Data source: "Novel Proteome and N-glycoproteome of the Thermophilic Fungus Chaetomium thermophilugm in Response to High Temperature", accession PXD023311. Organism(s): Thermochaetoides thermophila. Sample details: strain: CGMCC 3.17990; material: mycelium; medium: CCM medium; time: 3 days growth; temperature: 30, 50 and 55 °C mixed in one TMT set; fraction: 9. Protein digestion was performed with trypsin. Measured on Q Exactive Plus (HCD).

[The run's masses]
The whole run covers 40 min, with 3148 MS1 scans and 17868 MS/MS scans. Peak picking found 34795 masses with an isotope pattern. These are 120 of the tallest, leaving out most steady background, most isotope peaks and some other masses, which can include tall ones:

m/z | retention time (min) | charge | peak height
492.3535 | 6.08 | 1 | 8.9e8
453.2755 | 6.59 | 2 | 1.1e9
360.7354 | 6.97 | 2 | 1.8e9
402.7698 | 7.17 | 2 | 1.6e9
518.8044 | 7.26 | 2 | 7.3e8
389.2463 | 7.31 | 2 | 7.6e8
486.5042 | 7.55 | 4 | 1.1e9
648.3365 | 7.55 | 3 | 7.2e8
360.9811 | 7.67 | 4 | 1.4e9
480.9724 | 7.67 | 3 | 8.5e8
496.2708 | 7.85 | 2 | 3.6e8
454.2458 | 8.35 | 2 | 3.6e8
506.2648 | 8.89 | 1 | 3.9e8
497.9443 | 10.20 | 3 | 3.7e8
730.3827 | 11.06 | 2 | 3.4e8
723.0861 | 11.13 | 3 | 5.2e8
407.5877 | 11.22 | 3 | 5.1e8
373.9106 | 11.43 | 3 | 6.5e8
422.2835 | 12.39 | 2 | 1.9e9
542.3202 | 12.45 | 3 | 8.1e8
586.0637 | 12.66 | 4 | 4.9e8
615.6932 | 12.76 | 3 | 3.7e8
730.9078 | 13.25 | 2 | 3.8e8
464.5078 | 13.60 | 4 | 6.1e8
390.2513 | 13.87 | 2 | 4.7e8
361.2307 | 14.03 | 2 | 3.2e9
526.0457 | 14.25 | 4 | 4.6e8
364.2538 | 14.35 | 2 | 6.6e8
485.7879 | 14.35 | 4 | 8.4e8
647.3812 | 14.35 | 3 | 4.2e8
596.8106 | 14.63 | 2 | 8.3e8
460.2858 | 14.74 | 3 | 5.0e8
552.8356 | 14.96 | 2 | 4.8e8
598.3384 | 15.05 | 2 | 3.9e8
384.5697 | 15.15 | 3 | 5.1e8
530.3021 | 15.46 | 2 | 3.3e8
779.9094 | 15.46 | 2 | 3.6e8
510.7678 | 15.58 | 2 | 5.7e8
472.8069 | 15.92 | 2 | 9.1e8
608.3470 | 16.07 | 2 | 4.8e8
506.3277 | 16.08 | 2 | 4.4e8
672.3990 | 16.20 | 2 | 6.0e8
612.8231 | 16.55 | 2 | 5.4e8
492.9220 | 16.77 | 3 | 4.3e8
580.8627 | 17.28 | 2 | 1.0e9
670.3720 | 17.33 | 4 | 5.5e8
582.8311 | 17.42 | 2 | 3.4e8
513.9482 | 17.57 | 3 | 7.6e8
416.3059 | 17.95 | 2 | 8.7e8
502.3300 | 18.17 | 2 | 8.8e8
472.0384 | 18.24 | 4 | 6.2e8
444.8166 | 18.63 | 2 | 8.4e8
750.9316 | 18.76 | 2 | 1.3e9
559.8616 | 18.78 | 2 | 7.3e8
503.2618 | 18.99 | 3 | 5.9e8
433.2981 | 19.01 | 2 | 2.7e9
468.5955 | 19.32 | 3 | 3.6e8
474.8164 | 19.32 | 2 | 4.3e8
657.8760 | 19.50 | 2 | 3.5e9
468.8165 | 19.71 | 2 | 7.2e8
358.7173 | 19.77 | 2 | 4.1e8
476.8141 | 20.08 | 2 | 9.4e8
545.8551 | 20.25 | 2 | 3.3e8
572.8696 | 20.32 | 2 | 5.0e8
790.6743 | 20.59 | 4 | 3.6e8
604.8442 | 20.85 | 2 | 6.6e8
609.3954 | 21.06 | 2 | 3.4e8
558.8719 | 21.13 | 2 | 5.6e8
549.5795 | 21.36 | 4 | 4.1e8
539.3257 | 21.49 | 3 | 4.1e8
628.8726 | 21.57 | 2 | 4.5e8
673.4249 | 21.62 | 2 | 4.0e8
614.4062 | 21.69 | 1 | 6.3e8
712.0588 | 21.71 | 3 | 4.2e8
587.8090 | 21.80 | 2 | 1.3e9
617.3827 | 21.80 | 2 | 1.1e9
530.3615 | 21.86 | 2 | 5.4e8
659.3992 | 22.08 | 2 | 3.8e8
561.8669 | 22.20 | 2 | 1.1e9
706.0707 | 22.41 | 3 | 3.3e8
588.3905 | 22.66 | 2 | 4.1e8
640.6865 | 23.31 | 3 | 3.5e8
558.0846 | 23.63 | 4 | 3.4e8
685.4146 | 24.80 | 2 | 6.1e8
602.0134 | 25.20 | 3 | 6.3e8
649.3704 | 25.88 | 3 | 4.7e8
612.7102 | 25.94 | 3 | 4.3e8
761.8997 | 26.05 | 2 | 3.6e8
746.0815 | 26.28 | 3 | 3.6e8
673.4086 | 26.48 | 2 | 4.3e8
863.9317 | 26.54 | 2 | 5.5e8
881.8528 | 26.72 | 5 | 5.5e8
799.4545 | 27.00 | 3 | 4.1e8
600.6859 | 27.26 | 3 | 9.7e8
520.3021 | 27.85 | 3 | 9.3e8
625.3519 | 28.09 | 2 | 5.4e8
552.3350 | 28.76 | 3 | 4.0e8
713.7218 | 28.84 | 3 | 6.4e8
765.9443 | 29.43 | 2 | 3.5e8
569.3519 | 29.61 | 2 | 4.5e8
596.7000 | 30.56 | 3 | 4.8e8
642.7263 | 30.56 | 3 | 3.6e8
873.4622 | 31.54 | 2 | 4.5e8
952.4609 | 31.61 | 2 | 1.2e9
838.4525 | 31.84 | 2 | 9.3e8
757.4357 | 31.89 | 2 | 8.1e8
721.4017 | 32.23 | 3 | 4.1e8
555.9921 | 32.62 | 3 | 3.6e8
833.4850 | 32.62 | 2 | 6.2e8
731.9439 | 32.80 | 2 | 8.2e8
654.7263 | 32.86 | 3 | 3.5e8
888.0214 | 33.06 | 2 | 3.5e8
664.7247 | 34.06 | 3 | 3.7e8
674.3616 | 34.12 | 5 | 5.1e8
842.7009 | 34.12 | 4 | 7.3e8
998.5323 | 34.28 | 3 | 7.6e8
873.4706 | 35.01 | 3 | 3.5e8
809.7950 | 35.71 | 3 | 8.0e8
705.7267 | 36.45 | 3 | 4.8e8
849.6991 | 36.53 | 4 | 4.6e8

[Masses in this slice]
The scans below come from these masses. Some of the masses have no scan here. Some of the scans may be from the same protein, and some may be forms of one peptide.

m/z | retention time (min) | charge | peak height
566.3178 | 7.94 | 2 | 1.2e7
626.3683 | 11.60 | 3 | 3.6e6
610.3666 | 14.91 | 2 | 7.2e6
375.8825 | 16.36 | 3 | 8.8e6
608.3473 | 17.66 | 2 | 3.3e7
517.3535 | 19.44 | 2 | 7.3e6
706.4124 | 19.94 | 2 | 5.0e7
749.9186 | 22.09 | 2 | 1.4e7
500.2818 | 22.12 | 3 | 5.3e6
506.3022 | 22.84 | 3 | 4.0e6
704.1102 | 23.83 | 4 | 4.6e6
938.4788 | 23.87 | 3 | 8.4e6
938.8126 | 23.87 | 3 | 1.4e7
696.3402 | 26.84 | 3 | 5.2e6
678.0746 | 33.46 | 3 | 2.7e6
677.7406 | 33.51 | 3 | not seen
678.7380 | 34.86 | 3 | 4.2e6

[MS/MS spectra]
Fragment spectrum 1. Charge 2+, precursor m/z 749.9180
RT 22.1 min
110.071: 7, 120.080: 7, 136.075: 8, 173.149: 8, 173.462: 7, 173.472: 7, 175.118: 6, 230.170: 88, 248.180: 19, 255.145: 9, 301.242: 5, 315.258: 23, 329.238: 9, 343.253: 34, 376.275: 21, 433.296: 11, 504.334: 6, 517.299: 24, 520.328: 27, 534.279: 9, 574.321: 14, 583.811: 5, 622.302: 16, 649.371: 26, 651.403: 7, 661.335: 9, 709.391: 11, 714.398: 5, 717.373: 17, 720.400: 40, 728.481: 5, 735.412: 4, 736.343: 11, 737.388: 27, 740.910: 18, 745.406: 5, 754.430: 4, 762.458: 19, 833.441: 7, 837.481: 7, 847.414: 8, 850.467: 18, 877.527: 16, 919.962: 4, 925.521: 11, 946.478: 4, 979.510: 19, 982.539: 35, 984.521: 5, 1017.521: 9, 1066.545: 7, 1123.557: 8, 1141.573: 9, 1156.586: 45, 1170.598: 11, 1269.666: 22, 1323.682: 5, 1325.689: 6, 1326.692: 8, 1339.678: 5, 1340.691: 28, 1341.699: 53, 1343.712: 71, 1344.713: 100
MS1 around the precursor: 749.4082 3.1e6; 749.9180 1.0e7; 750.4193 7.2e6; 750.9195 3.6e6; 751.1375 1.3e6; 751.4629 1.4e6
Sequence: [+229.1629]-VWTEYSQK[+229.1629]
Estimated confidence: 90%
From: Putative pre-mRNA splicing factor (CTHT_0071250, G0SFL3, Chaetomium thermophilum)
Annotated peaks: 136.075 Y immonium | 230.170 tag ion | 301.242 a(1) | 329.238 b(1) | 376.275 y(1) | 504.334 y(2) | 740.910 precursor-H2O++ | 745.406 b(4) | 754.430 y(4) | 984.521 y(6) | 1123.557 b(7) | 1170.598 y(7)
Probable co-eluting peptide: [+229.1629]-SSQEWFQK[+229.1629] [z=2] - 651.403 y(3) | 661.335 b(4) | 837.481 y(4) | 847.414 b(5)

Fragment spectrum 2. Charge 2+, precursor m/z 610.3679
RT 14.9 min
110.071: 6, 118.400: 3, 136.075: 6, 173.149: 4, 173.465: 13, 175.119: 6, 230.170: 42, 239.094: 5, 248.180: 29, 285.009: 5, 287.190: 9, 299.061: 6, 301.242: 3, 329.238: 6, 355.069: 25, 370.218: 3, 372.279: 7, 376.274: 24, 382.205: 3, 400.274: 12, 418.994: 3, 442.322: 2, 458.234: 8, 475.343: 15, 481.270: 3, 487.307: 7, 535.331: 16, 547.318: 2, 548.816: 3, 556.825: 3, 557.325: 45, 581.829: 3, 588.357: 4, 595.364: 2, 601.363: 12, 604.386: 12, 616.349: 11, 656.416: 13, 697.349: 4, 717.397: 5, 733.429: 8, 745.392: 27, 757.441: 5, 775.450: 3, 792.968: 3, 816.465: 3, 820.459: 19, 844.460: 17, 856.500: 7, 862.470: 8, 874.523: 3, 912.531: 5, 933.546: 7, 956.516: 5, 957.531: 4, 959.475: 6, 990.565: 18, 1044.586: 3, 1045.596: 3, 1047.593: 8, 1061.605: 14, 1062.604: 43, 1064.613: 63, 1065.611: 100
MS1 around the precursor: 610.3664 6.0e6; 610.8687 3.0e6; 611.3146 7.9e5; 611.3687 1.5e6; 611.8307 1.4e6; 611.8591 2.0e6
Sequence: [+229.1629]-GLSEEVK[+229.1629]
Estimated confidence: 99%
From: VASt domain-containing protein (CTHT_0038360, G0S8K0, Chaetomium thermophilum)
Annotated peaks: 230.170 tag ion | 287.190 b(1) | 372.279 a(2) | 376.274 y(1) | 400.274 b(2) | 475.343 y(2) | 487.307 b(3) | 588.357 a(4) | 601.363 precursor-H2O++ | 604.386 y(3) | 616.349 b(4) | 717.397 a(5) | 733.429 y(4) | 745.392 b(5) | 816.465 a(6) | 820.459 y(5) | 844.460 b(6) | 933.546 y(6)

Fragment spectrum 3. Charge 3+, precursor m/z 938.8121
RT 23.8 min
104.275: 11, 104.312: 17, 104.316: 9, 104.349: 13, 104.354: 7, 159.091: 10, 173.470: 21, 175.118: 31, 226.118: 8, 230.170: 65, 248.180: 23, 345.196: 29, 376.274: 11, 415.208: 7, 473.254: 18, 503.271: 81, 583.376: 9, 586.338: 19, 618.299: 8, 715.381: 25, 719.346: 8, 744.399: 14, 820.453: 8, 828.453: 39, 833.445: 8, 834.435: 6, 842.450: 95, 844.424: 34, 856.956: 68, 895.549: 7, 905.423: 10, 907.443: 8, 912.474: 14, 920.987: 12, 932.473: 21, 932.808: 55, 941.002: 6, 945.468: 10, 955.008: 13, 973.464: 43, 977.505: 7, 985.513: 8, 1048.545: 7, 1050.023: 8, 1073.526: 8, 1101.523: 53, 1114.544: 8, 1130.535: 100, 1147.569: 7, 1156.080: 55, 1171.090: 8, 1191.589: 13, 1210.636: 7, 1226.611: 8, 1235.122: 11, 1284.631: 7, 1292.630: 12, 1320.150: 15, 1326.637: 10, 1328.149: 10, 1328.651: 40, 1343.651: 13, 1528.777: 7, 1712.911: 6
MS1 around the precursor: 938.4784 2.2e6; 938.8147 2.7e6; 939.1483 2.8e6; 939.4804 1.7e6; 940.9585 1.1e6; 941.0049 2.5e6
Sequence: [+229.1629]-DQLEEEQPQK[+229.1629]PQWTDAWAR as its M+1 isotope
Estimated confidence: 99%
From: Meiotically up-regulated protein Msb1/Mug8 domain-containing protein (CTHT_0057410, G0SCJ0, Chaetomium thermophilum)
Annotated peaks: 159.091 W immonium | 175.118 y(1) | 226.118 QP internal | 230.170 tag ion | 345.196 b(1) | 415.208 y(3)-NH3 | 473.254 b(2) | 503.271 y(4) | 583.376 PQK[+229.1629] internal | 586.338 b(3) | 618.299 y(5) | 715.381 b(4) | 719.346 y(6) | 744.399 y(10)++ | 833.445 b(10)-H2O++ | 842.450 b(10)++ | 844.424 b(5) | 856.956 y(12)++ | 905.423 y(7) | 912.474 y(13)-NH3++ | 920.987 y(13)++ | 932.473 precursor-H2O+++ | 932.808 precursor-NH3+++ | 945.468 a(6) | 955.008 b(12)++ | 973.464 b(6) | 985.513 y(14)++ | 1050.023 y(15)++ | 1073.526 a(7) | 1101.523 b(7) | 1114.544 y(16)++ | 1130.535 y(9) | 1147.569 b(15)-NH3++ | 1156.080 b(15)++ | 1171.090 y(17)++ | 1191.589 b(16)++ | 1226.611 y(18)-NH3++ | 1235.122 y(18)++ | 1284.631 b(17)++ | 1320.150 b(18)++ | 1326.637 b(9) | 1712.911 y(12)

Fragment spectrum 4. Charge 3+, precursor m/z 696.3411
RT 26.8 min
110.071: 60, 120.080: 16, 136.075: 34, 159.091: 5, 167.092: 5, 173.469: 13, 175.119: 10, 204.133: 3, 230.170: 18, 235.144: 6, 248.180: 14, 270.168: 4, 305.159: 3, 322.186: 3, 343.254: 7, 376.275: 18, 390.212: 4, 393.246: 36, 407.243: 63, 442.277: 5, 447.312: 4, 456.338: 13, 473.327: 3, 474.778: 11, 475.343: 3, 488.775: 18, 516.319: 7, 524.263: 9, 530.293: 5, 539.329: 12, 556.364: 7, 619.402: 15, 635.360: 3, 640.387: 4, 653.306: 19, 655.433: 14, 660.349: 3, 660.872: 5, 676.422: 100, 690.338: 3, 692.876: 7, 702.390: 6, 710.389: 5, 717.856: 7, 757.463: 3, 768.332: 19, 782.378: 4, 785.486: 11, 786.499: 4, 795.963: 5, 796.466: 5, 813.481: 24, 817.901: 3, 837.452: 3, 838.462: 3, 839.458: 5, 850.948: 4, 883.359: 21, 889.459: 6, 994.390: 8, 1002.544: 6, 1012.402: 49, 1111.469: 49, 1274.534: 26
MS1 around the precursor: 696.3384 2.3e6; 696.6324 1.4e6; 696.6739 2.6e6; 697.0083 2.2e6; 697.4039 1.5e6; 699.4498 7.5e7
Sequence: [+229.1629]-LLYGHYVEDDEAMFR
Estimated confidence: 99%
From: Glycylpeptide N-tetradecanoyltransferase (CTHT_0018070, G0S2Q3, Chaetomium thermophilum)
Annotated peaks: 110.071 H immonium | 120.080 F immonium | 136.075 Y immonium | 175.119 y(1) | 230.170 tag ion | 305.159 y(2)-NH3 | 322.186 y(2) | 343.254 b(1) | 407.243 b(5)++ | 456.338 b(2) | 488.775 b(6)++ | 524.263 y(4) | 619.402 b(3) | 653.306 y(5) | 660.349 b(9)++ | 676.422 b(4) | 690.338 precursor-H2O+++ | 717.856 b(10)++ | 768.332 y(6) | 782.378 b(11)++ | 785.486 a(5) | 813.481 b(5) | 817.901 b(12)++ | 883.359 y(7) | 994.390 y(8)-H2O | 1012.402 y(8) | 1111.469 y(9) | 1274.534 y(10)

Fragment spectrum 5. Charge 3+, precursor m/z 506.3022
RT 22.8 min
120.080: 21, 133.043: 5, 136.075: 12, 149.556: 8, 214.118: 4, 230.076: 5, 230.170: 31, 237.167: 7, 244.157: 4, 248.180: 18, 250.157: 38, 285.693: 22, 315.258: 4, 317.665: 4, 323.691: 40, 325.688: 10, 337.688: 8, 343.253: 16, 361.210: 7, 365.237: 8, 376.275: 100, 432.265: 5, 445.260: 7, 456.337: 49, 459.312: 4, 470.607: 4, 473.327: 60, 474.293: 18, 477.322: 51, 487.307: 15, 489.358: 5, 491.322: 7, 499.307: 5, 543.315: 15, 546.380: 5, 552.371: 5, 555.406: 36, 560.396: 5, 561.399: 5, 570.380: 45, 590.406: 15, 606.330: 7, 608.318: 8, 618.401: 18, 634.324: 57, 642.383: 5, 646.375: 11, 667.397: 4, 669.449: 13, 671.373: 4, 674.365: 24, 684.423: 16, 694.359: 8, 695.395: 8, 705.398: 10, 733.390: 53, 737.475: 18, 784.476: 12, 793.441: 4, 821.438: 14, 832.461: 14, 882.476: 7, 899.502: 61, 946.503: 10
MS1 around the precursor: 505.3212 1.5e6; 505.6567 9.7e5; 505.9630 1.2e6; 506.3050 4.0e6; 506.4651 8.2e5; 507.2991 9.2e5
Sequence: [+229.1629]-IIVNDDLEK[+229.1629]
Estimated confidence: 99%
From: Guanylate kinase (CTHT_0035690, G0S705, Chaetomium thermophilum)
Annotated peaks: 230.170 tag ion | 244.157 y(2)-H2O++ | 315.258 a(1) | 343.253 b(1) | 376.275 y(1) | 456.337 b(2) | 487.307 y(2)-H2O | 555.406 b(3) | 618.401 y(3) | 669.449 b(4) | 784.476 b(5) | 882.476 b(6)-NH3 | 899.502 b(6)

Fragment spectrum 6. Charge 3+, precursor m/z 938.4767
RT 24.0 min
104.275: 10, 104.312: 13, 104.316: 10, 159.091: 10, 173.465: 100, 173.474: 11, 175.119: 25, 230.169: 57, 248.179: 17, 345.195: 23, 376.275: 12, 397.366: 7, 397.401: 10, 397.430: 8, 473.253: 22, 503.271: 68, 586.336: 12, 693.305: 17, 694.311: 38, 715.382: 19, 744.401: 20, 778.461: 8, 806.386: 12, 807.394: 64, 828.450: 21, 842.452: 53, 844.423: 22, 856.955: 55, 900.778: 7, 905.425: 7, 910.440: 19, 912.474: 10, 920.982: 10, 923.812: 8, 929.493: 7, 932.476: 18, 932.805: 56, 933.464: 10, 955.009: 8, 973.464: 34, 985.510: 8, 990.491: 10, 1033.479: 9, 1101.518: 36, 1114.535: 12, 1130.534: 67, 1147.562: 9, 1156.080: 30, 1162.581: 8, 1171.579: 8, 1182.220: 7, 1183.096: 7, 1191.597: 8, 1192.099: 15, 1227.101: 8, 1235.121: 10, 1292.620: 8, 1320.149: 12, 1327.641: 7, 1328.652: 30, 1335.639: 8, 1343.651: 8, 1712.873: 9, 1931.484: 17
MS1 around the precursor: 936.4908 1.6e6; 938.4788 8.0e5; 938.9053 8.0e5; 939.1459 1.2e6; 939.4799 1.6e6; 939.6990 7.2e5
Sequence: [+229.1629]-DQLEEEQPQK[+229.1629]PQWTDAWAR
Estimated confidence: 99%
From: Meiotically up-regulated protein Msb1/Mug8 domain-containing protein (CTHT_0057410, G0SCJ0, Chaetomium thermophilum)
Annotated peaks: 159.091 W immonium | 175.119 y(1) | 230.169 tag ion | 345.195 b(1) | 473.253 b(2) | 503.271 y(4) | 586.336 b(3) | 715.382 b(4) | 744.401 y(10)++ | 842.452 b(10)++ | 844.423 b(5) | 856.955 y(12)++ | 905.425 y(7) | 912.474 y(13)-NH3++ | 920.982 y(13)++ | 932.476 precursor-H2O+++ | 932.805 precursor-NH3+++ | 955.009 b(12)++ | 973.464 b(6) | 985.510 y(14)++ | 1033.479 y(8) | 1101.518 b(7) | 1114.535 y(16)++ | 1130.534 y(9) | 1147.562 b(15)-NH3++ | 1156.080 b(15)++ | 1162.581 y(17)-NH3++ | 1183.096 b(16)-NH3++ | 1191.597 b(16)++ | 1192.099 b(16)++ M+1 | 1235.121 y(18)++ | 1320.149 b(18)++ | 1712.873 y(12)

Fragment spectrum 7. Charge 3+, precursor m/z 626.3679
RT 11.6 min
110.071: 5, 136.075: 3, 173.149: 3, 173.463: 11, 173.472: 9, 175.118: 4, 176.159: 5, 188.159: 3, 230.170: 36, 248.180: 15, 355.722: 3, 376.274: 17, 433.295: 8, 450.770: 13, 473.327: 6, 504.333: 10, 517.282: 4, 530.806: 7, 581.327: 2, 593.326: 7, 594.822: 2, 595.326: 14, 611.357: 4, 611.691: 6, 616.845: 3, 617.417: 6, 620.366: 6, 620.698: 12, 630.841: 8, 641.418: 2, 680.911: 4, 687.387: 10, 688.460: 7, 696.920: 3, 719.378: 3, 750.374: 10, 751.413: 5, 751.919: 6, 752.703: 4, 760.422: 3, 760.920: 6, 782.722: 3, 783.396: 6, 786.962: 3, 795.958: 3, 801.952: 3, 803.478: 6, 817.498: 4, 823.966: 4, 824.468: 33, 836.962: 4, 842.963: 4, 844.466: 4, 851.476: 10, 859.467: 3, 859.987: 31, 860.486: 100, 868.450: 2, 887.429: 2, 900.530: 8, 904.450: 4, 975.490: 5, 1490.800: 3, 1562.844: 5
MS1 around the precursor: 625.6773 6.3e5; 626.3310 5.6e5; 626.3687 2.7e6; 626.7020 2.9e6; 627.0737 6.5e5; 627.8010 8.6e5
Sequence: [+229.1629]-GTEK[+229.1629]E[+57.0215]EAIQK[+229.1629]
Estimated confidence: 75%
From: Guanylate kinase (CTHT_0035690, G0S705, Chaetomium thermophilum), if the peptide is right
Annotated peaks: 230.170 tag ion | 376.274 y(1) | 504.333 y(2) | 517.282 b(3) | 530.806 b(5)++ | 595.326 b(6)++ | 617.417 y(3) | 620.366 precursor-H2O+++ | 620.698 precursor-NH3+++ | 630.841 b(7)++ | 680.911 y(7)++ | 687.387 b(8)++ | 688.460 y(4) | 751.413 b(9)++ | 751.919 b(9)++ M+1 | 795.958 y(9)++ | 817.498 y(5)

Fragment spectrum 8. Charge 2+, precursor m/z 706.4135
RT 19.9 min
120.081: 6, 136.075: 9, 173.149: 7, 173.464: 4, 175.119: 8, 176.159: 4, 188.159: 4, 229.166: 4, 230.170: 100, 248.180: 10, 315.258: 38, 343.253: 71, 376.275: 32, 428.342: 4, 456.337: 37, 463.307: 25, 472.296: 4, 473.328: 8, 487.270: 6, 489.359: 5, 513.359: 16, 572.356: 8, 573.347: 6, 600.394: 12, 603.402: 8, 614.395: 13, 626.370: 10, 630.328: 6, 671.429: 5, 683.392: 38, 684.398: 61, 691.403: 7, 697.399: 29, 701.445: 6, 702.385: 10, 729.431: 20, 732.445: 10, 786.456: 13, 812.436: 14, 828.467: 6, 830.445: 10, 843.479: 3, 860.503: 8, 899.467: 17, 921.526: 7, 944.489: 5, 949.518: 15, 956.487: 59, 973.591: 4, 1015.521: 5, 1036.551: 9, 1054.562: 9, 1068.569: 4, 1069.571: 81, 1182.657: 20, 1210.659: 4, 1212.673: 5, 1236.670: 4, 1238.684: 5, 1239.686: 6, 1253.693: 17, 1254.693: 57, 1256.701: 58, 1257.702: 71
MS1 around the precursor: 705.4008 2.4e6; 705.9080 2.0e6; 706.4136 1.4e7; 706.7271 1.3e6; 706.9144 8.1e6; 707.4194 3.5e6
Sequence: [+229.1629]-ILGSEGYSK[+229.1629]
Estimated confidence: 99%
From: N-acetyltransferase domain-containing protein (CTHT_0010460, G0S0L7, Chaetomium thermophilum)
Annotated peaks: 136.075 Y immonium | 230.170 tag ion | 315.258 a(1) | 343.253 b(1) | 376.275 y(1) | 428.342 a(2) | 456.337 b(2) | 463.307 y(2) | 513.359 b(3) | 600.394 b(4) | 626.370 y(3) | 683.392 y(4) | 729.431 b(5) | 786.456 b(6) | 812.436 y(5) | 899.467 y(6) | 921.526 a(7) | 949.518 b(7) | 956.487 y(7) | 1036.551 b(8) | 1069.571 y(8)

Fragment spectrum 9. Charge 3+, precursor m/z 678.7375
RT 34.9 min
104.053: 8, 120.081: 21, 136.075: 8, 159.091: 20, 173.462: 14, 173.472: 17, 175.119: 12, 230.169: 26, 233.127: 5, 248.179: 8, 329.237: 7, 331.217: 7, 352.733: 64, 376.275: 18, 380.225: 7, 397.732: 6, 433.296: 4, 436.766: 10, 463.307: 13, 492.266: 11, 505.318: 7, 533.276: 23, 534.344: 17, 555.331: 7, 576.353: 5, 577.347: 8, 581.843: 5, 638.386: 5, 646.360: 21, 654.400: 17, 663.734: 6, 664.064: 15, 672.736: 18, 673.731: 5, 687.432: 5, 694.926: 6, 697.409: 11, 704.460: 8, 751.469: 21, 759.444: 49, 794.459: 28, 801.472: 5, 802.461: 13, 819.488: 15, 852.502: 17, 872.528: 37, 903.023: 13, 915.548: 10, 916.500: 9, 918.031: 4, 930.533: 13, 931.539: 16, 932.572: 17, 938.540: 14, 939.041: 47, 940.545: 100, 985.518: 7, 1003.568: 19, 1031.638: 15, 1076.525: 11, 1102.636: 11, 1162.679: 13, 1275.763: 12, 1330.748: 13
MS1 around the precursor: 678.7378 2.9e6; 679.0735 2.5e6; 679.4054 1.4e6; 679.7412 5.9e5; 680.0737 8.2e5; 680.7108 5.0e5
Sequence: [+229.1629]-TSDLILMVLDATK[+229.1629]R
Estimated confidence: 99%
From: Putative GTP-binding protein (CTHT_0028660, G0S7S6, Chaetomium thermophilum)
Annotated peaks: 104.053 M immonium | 175.119 y(1) | 230.169 tag ion | 331.217 b(1) | 352.733 y(4)++ | 533.276 b(3) | 581.843 y(8)++ | 638.386 y(9)++ | 646.360 b(4) | 672.736 precursor-H2O+++ | 687.432 y(4)-NH3 | 694.926 y(10)++ | 704.460 y(4) | 751.469 y(11)++ | 759.444 b(5) | 801.472 y(5)-H2O | 802.461 y(5)-NH3 | 819.488 y(5) | 852.502 y(13)++ | 872.528 b(6) | 915.548 y(6)-NH3 | 932.572 y(6) | 1003.568 b(7) | 1031.638 y(7) | 1102.636 b(8) | 1162.679 y(8) | 1275.763 y(9) | 1330.748 b(10)

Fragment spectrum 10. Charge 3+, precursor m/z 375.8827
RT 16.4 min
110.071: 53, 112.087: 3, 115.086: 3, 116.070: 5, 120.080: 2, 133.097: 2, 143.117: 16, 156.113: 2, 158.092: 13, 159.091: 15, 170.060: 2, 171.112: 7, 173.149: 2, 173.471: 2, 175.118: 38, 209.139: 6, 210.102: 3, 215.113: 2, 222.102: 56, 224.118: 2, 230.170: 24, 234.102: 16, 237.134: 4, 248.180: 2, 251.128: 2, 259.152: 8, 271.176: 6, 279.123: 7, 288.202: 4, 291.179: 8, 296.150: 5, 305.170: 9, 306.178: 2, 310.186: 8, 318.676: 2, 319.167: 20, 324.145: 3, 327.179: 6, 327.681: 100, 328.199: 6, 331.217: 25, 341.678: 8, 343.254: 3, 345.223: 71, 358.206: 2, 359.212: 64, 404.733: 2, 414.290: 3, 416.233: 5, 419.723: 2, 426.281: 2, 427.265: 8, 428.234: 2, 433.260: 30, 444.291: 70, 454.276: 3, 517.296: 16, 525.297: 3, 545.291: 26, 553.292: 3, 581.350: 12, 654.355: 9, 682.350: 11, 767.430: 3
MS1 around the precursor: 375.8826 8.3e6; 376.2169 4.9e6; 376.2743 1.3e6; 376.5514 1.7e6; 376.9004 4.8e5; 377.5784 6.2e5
Sequence: [+229.1629]-EWHVGIR
Estimated confidence: 99%
From: Glycylpeptide N-tetradecanoyltransferase (CTHT_0018070, G0S2Q3, Chaetomium thermophilum)
Annotated peaks: 110.071 H immonium | 112.087 R-NH3 immonium | 143.117 GI-CO internal | 158.092 y(1)-NH3 | 159.091 W immonium | 171.112 GI internal | 175.118 y(1) | 209.139 HV-CO internal | 230.170 tag ion | 237.134 HV internal | 271.176 y(2)-NH3 | 288.202 y(2) | 291.179 y(5)++ | 296.150 WH-CO internal | 324.145 WH internal | 328.199 y(3)-NH3 | 331.217 a(1) | 341.678 b(3)++ | 345.223 y(3) | 359.212 b(1) | 419.723 b(5)++ | 426.281 y(4)-H2O | 427.265 y(4)-NH3 | 444.291 y(4) | 517.296 a(2) | 545.291 b(2) | 581.350 y(5) | 654.355 a(3) | 682.350 b(3) | 767.430 y(6)

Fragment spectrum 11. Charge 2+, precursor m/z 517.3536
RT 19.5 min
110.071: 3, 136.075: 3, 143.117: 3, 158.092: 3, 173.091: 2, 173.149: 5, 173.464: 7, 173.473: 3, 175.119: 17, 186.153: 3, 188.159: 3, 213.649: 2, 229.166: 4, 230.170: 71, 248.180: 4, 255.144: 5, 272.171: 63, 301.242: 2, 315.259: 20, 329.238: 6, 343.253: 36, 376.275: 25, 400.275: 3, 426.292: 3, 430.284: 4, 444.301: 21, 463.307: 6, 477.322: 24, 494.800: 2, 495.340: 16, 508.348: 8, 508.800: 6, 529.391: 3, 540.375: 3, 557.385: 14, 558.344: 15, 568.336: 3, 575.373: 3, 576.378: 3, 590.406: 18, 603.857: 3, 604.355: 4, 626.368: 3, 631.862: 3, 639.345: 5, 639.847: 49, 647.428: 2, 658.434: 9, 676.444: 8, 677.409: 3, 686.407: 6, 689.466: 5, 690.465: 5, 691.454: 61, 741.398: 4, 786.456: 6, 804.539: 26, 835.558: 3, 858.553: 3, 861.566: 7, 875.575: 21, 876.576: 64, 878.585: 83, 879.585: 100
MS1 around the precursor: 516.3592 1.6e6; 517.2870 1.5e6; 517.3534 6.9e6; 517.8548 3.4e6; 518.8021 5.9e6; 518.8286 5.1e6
Sequence: unassigned

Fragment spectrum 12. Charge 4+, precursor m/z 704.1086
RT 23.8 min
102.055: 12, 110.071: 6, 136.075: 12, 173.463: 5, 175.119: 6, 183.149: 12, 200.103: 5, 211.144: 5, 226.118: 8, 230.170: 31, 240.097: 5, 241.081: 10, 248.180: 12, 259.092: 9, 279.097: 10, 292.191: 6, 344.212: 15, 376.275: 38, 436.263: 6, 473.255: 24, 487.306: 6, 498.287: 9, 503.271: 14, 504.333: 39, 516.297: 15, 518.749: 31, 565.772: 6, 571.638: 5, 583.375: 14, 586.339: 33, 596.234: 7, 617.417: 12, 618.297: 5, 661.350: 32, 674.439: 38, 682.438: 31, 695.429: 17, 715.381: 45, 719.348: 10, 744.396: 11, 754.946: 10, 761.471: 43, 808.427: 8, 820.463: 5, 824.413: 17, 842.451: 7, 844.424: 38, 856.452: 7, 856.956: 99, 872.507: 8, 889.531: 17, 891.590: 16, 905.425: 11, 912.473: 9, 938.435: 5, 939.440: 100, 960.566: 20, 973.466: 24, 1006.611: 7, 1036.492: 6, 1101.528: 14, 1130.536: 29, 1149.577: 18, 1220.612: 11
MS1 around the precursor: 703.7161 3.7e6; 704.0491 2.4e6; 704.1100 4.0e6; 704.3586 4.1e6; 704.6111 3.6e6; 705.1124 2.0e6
The same neutral mass as scan 6, at another charge and at about the same time. Recurring here: scan 6's b(7), b(10)++, y(1), y(4), y(7), y(9), y(10)++ and y(12)++.
Sequence: [+229.1629]-DQLEEEQPQK[+229.1629]PQWTDAWAR
Estimated confidence: 99%
From: Meiotically up-regulated protein Msb1/Mug8 domain-containing protein (CTHT_0057410, G0SCJ0, Chaetomium thermophilum)
Annotated peaks: 102.055 E immonium | 175.119 y(1) | 230.170 tag ion | 473.255 b(2) | 503.271 y(4) | 565.772 y(9)++ | 571.638 y(12)+++ | 583.375 PQK[+229.1629] internal | 586.339 b(3) | 618.297 y(5) | 715.381 b(4) | 719.348 y(6) | 744.396 y(10)++ | 808.427 y(11)++ | 842.451 b(10)++ | 844.424 b(5) | 856.956 y(12)++ | 905.425 y(7) | 912.473 y(13)-NH3++ | 973.466 b(6) | 1101.528 b(7) | 1130.536 y(9)

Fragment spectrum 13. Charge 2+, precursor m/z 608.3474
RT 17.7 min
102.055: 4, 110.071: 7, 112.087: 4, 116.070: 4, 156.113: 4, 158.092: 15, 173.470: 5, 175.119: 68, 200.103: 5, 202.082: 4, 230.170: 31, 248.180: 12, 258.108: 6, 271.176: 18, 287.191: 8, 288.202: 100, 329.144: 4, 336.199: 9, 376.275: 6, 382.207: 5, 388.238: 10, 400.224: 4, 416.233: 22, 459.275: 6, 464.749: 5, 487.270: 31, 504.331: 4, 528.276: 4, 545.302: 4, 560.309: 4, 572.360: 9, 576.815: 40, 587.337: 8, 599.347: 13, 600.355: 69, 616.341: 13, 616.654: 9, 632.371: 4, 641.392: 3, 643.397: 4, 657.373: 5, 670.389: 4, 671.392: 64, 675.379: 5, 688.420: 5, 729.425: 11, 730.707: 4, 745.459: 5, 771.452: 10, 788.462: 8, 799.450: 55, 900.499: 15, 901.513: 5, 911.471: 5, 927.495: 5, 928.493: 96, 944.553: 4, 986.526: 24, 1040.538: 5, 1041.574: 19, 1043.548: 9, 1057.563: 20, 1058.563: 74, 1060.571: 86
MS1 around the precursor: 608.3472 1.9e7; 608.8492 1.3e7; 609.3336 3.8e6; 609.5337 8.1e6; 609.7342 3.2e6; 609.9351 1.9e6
Sequence: [+229.1629]-GEALAQELR
Estimated confidence: 99%
From: Meiotically up-regulated protein Msb1/Mug8 domain-containing protein (CTHT_0057410, G0SCJ0, Chaetomium thermophilum)
Annotated peaks: 102.055 E immonium | 112.087 R-NH3 immonium | 158.092 y(1)-NH3 | 175.119 y(1) | 200.103 AQ internal | 230.170 tag ion | 258.108 QE internal | 271.176 y(2)-NH3 | 287.191 b(1) | 288.202 y(2) | 329.144 AQE internal | 388.238 a(2) | 416.233 b(2) | 459.275 a(3) | 487.270 b(3) | 528.276 y(4)-NH3 | 545.302 y(4) | 572.360 a(4) | 599.347 precursor-H2O++ | 600.355 b(4) | 616.341 y(5) | 643.397 a(5) | 671.392 b(5) | 729.425 y(6) | 771.452 a(6) | 799.450 b(6) | 900.499 a(7) | 911.471 b(7)-NH3 | 928.493 b(7) | 1041.574 b(8)

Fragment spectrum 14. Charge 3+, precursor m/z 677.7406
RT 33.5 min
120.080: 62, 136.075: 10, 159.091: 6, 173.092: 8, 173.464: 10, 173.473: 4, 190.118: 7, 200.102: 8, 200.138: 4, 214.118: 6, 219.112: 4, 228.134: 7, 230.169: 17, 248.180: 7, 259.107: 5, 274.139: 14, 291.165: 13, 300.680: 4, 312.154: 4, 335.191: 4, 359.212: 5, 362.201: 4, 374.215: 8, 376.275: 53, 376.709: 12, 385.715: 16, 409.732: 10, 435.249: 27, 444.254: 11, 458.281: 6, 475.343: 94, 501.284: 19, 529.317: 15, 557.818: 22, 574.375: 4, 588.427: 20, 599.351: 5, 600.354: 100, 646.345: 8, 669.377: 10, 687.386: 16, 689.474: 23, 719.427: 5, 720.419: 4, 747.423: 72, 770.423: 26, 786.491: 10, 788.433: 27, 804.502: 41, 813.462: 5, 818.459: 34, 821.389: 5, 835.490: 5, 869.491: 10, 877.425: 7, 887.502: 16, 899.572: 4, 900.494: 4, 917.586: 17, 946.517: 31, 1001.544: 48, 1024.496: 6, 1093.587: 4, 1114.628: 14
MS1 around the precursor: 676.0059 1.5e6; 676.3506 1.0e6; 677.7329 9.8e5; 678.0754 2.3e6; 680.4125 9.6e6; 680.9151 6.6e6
Sequence: [+229.1629]-EAAVSTVNLLDTIVK[+229.1629]
Estimated confidence: 99%
From: Putative pre-mRNA splicing factor (CTHT_0071250, G0SFL3, Chaetomium thermophilum)
Annotated peaks: 200.138 NL-CO internal | 214.118 VN internal | 228.134 NL internal | 230.169 tag ion | 359.212 b(1) | 376.275 y(1) | 475.343 y(2) | 501.284 b(3) | 588.427 y(3) | 600.354 b(4) | 669.377 b(5)-H2O | 687.386 b(5) | 689.474 y(4) | 770.423 b(6)-H2O | 786.491 y(5)-H2O | 788.433 b(6) | 804.502 y(5) | 869.491 b(7)-H2O | 887.502 b(7) | 899.572 y(6)-H2O | 917.586 y(6) | 1001.544 b(8) | 1114.628 b(9)

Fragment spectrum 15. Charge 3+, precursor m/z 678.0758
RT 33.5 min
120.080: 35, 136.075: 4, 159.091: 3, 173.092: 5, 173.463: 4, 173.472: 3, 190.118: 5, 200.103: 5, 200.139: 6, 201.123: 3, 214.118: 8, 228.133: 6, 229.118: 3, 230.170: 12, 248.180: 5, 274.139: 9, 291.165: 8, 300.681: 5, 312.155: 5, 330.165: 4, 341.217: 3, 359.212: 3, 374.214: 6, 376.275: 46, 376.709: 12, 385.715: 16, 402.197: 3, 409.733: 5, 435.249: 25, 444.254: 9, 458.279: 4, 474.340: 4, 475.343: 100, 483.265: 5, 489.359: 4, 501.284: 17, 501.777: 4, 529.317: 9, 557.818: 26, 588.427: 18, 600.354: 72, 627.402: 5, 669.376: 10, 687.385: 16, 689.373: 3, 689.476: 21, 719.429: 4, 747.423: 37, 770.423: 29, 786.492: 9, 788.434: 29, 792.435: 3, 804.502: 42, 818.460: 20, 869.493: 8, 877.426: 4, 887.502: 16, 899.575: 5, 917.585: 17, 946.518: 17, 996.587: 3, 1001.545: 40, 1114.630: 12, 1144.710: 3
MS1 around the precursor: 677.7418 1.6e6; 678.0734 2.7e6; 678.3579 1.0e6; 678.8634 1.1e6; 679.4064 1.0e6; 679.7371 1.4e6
Sequence: [+229.1629]-EAAVSTVNLLDTIVK[+229.1629] as its M+1 isotope
Estimated confidence: 99%
From: Putative pre-mRNA splicing factor (CTHT_0071250, G0SFL3, Chaetomium thermophilum)
Annotated peaks: 200.139 NL-CO internal | 201.123 TV internal | 214.118 VN internal | 228.133 NL internal | 229.118 LD internal | 230.170 tag ion | 312.155 LDT-H2O internal | 330.165 LDT internal | 341.217 NLL internal | 359.212 b(1) | 376.275 y(1) | 402.197 STVN internal | 475.343 y(2) | 501.284 b(3) | 588.427 y(3) | 600.354 b(4) | 669.376 b(5)-H2O | 687.385 b(5) | 689.476 y(4) | 770.423 b(6)-H2O | 786.492 y(5)-H2O | 788.434 b(6) | 804.502 y(5) | 869.493 b(7)-H2O | 887.502 b(7) | 899.575 y(6)-H2O | 917.585 y(6) | 1001.545 b(8) | 1114.630 b(9) | 1144.710 y(8)

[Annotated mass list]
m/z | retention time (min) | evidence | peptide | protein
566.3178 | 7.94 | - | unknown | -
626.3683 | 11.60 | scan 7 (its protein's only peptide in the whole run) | [+229.1629]-GTEK[+229.1629]E[+57.0215]EAIQK[+229.1629] (uncertain) | Guanylate kinase (G0S705), if the peptide is right (rests on one peptide)
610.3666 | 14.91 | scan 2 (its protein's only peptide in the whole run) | [+229.1629]-GLSEEVK[+229.1629] | VASt domain-containing protein (G0S8K0) (rests on one peptide)
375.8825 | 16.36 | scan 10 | [+229.1629]-EWHVGIR | Glycylpeptide N-tetradecanoyltransferase (G0S2Q3)
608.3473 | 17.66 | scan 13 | [+229.1629]-GEALAQELR | Meiotically up-regulated protein Msb1/Mug8 domain-containing protein (G0SCJ0)
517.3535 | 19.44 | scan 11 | unknown | -
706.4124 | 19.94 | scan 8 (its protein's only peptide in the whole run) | [+229.1629]-ILGSEGYSK[+229.1629] | N-acetyltransferase domain-containing protein (G0S0L7) (rests on one peptide)
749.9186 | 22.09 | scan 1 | [+229.1629]-VWTEYSQK[+229.1629] | Putative pre-mRNA splicing factor (G0SFL3)
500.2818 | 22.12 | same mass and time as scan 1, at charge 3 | [+229.1629]-VWTEYSQK[+229.1629] | Putative pre-mRNA splicing factor (G0SFL3)
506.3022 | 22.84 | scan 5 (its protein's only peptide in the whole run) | [+229.1629]-IIVNDDLEK[+229.1629] | Guanylate kinase (G0S705) (rests on one peptide)
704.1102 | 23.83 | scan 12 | [+229.1629]-DQLEEEQPQK[+229.1629]PQWTDAWAR | Meiotically up-regulated protein Msb1/Mug8 domain-containing protein (G0SCJ0)
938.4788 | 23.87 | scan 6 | [+229.1629]-DQLEEEQPQK[+229.1629]PQWTDAWAR | Meiotically up-regulated protein Msb1/Mug8 domain-containing protein (G0SCJ0)
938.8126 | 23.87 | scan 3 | [+229.1629]-DQLEEEQPQK[+229.1629]PQWTDAWAR as its M+1 isotope | Meiotically up-regulated protein Msb1/Mug8 domain-containing protein (G0SCJ0)
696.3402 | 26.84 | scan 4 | [+229.1629]-LLYGHYVEDDEAMFR | Glycylpeptide N-tetradecanoyltransferase (G0S2Q3)
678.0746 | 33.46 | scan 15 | [+229.1629]-EAAVSTVNLLDTIVK[+229.1629] as its M+1 isotope | Putative pre-mRNA splicing factor (G0SFL3)
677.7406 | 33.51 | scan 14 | [+229.1629]-EAAVSTVNLLDTIVK[+229.1629] | Putative pre-mRNA splicing factor (G0SFL3)
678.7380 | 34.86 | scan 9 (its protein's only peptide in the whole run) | [+229.1629]-TSDLILMVLDATK[+229.1629]R | Putative GTP-binding protein (G0S7S6) (rests on one peptide)

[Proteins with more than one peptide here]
- Scans 1, 14 and 15: 2 peptides of Putative pre-mRNA splicing factor (CTHT_0071250, G0SFL3, Chaetomium thermophilum). These scans cover residues 1249-1263 and 1358-1365 of its 2309 residues.
- Scans 3, 6, 12 and 13: 2 peptides of Meiotically up-regulated protein Msb1/Mug8 domain-containing protein (CTHT_0057410, G0SCJ0, Chaetomium thermophilum). These scans cover residues 21-39 and 100-108 of its 1063 residues.
- Scans 4 and 10: 2 peptides of Glycylpeptide N-tetradecanoyltransferase (CTHT_0018070, G0S2Q3, Chaetomium thermophilum). These scans cover residues 229-243 and 263-269 of its 578 residues.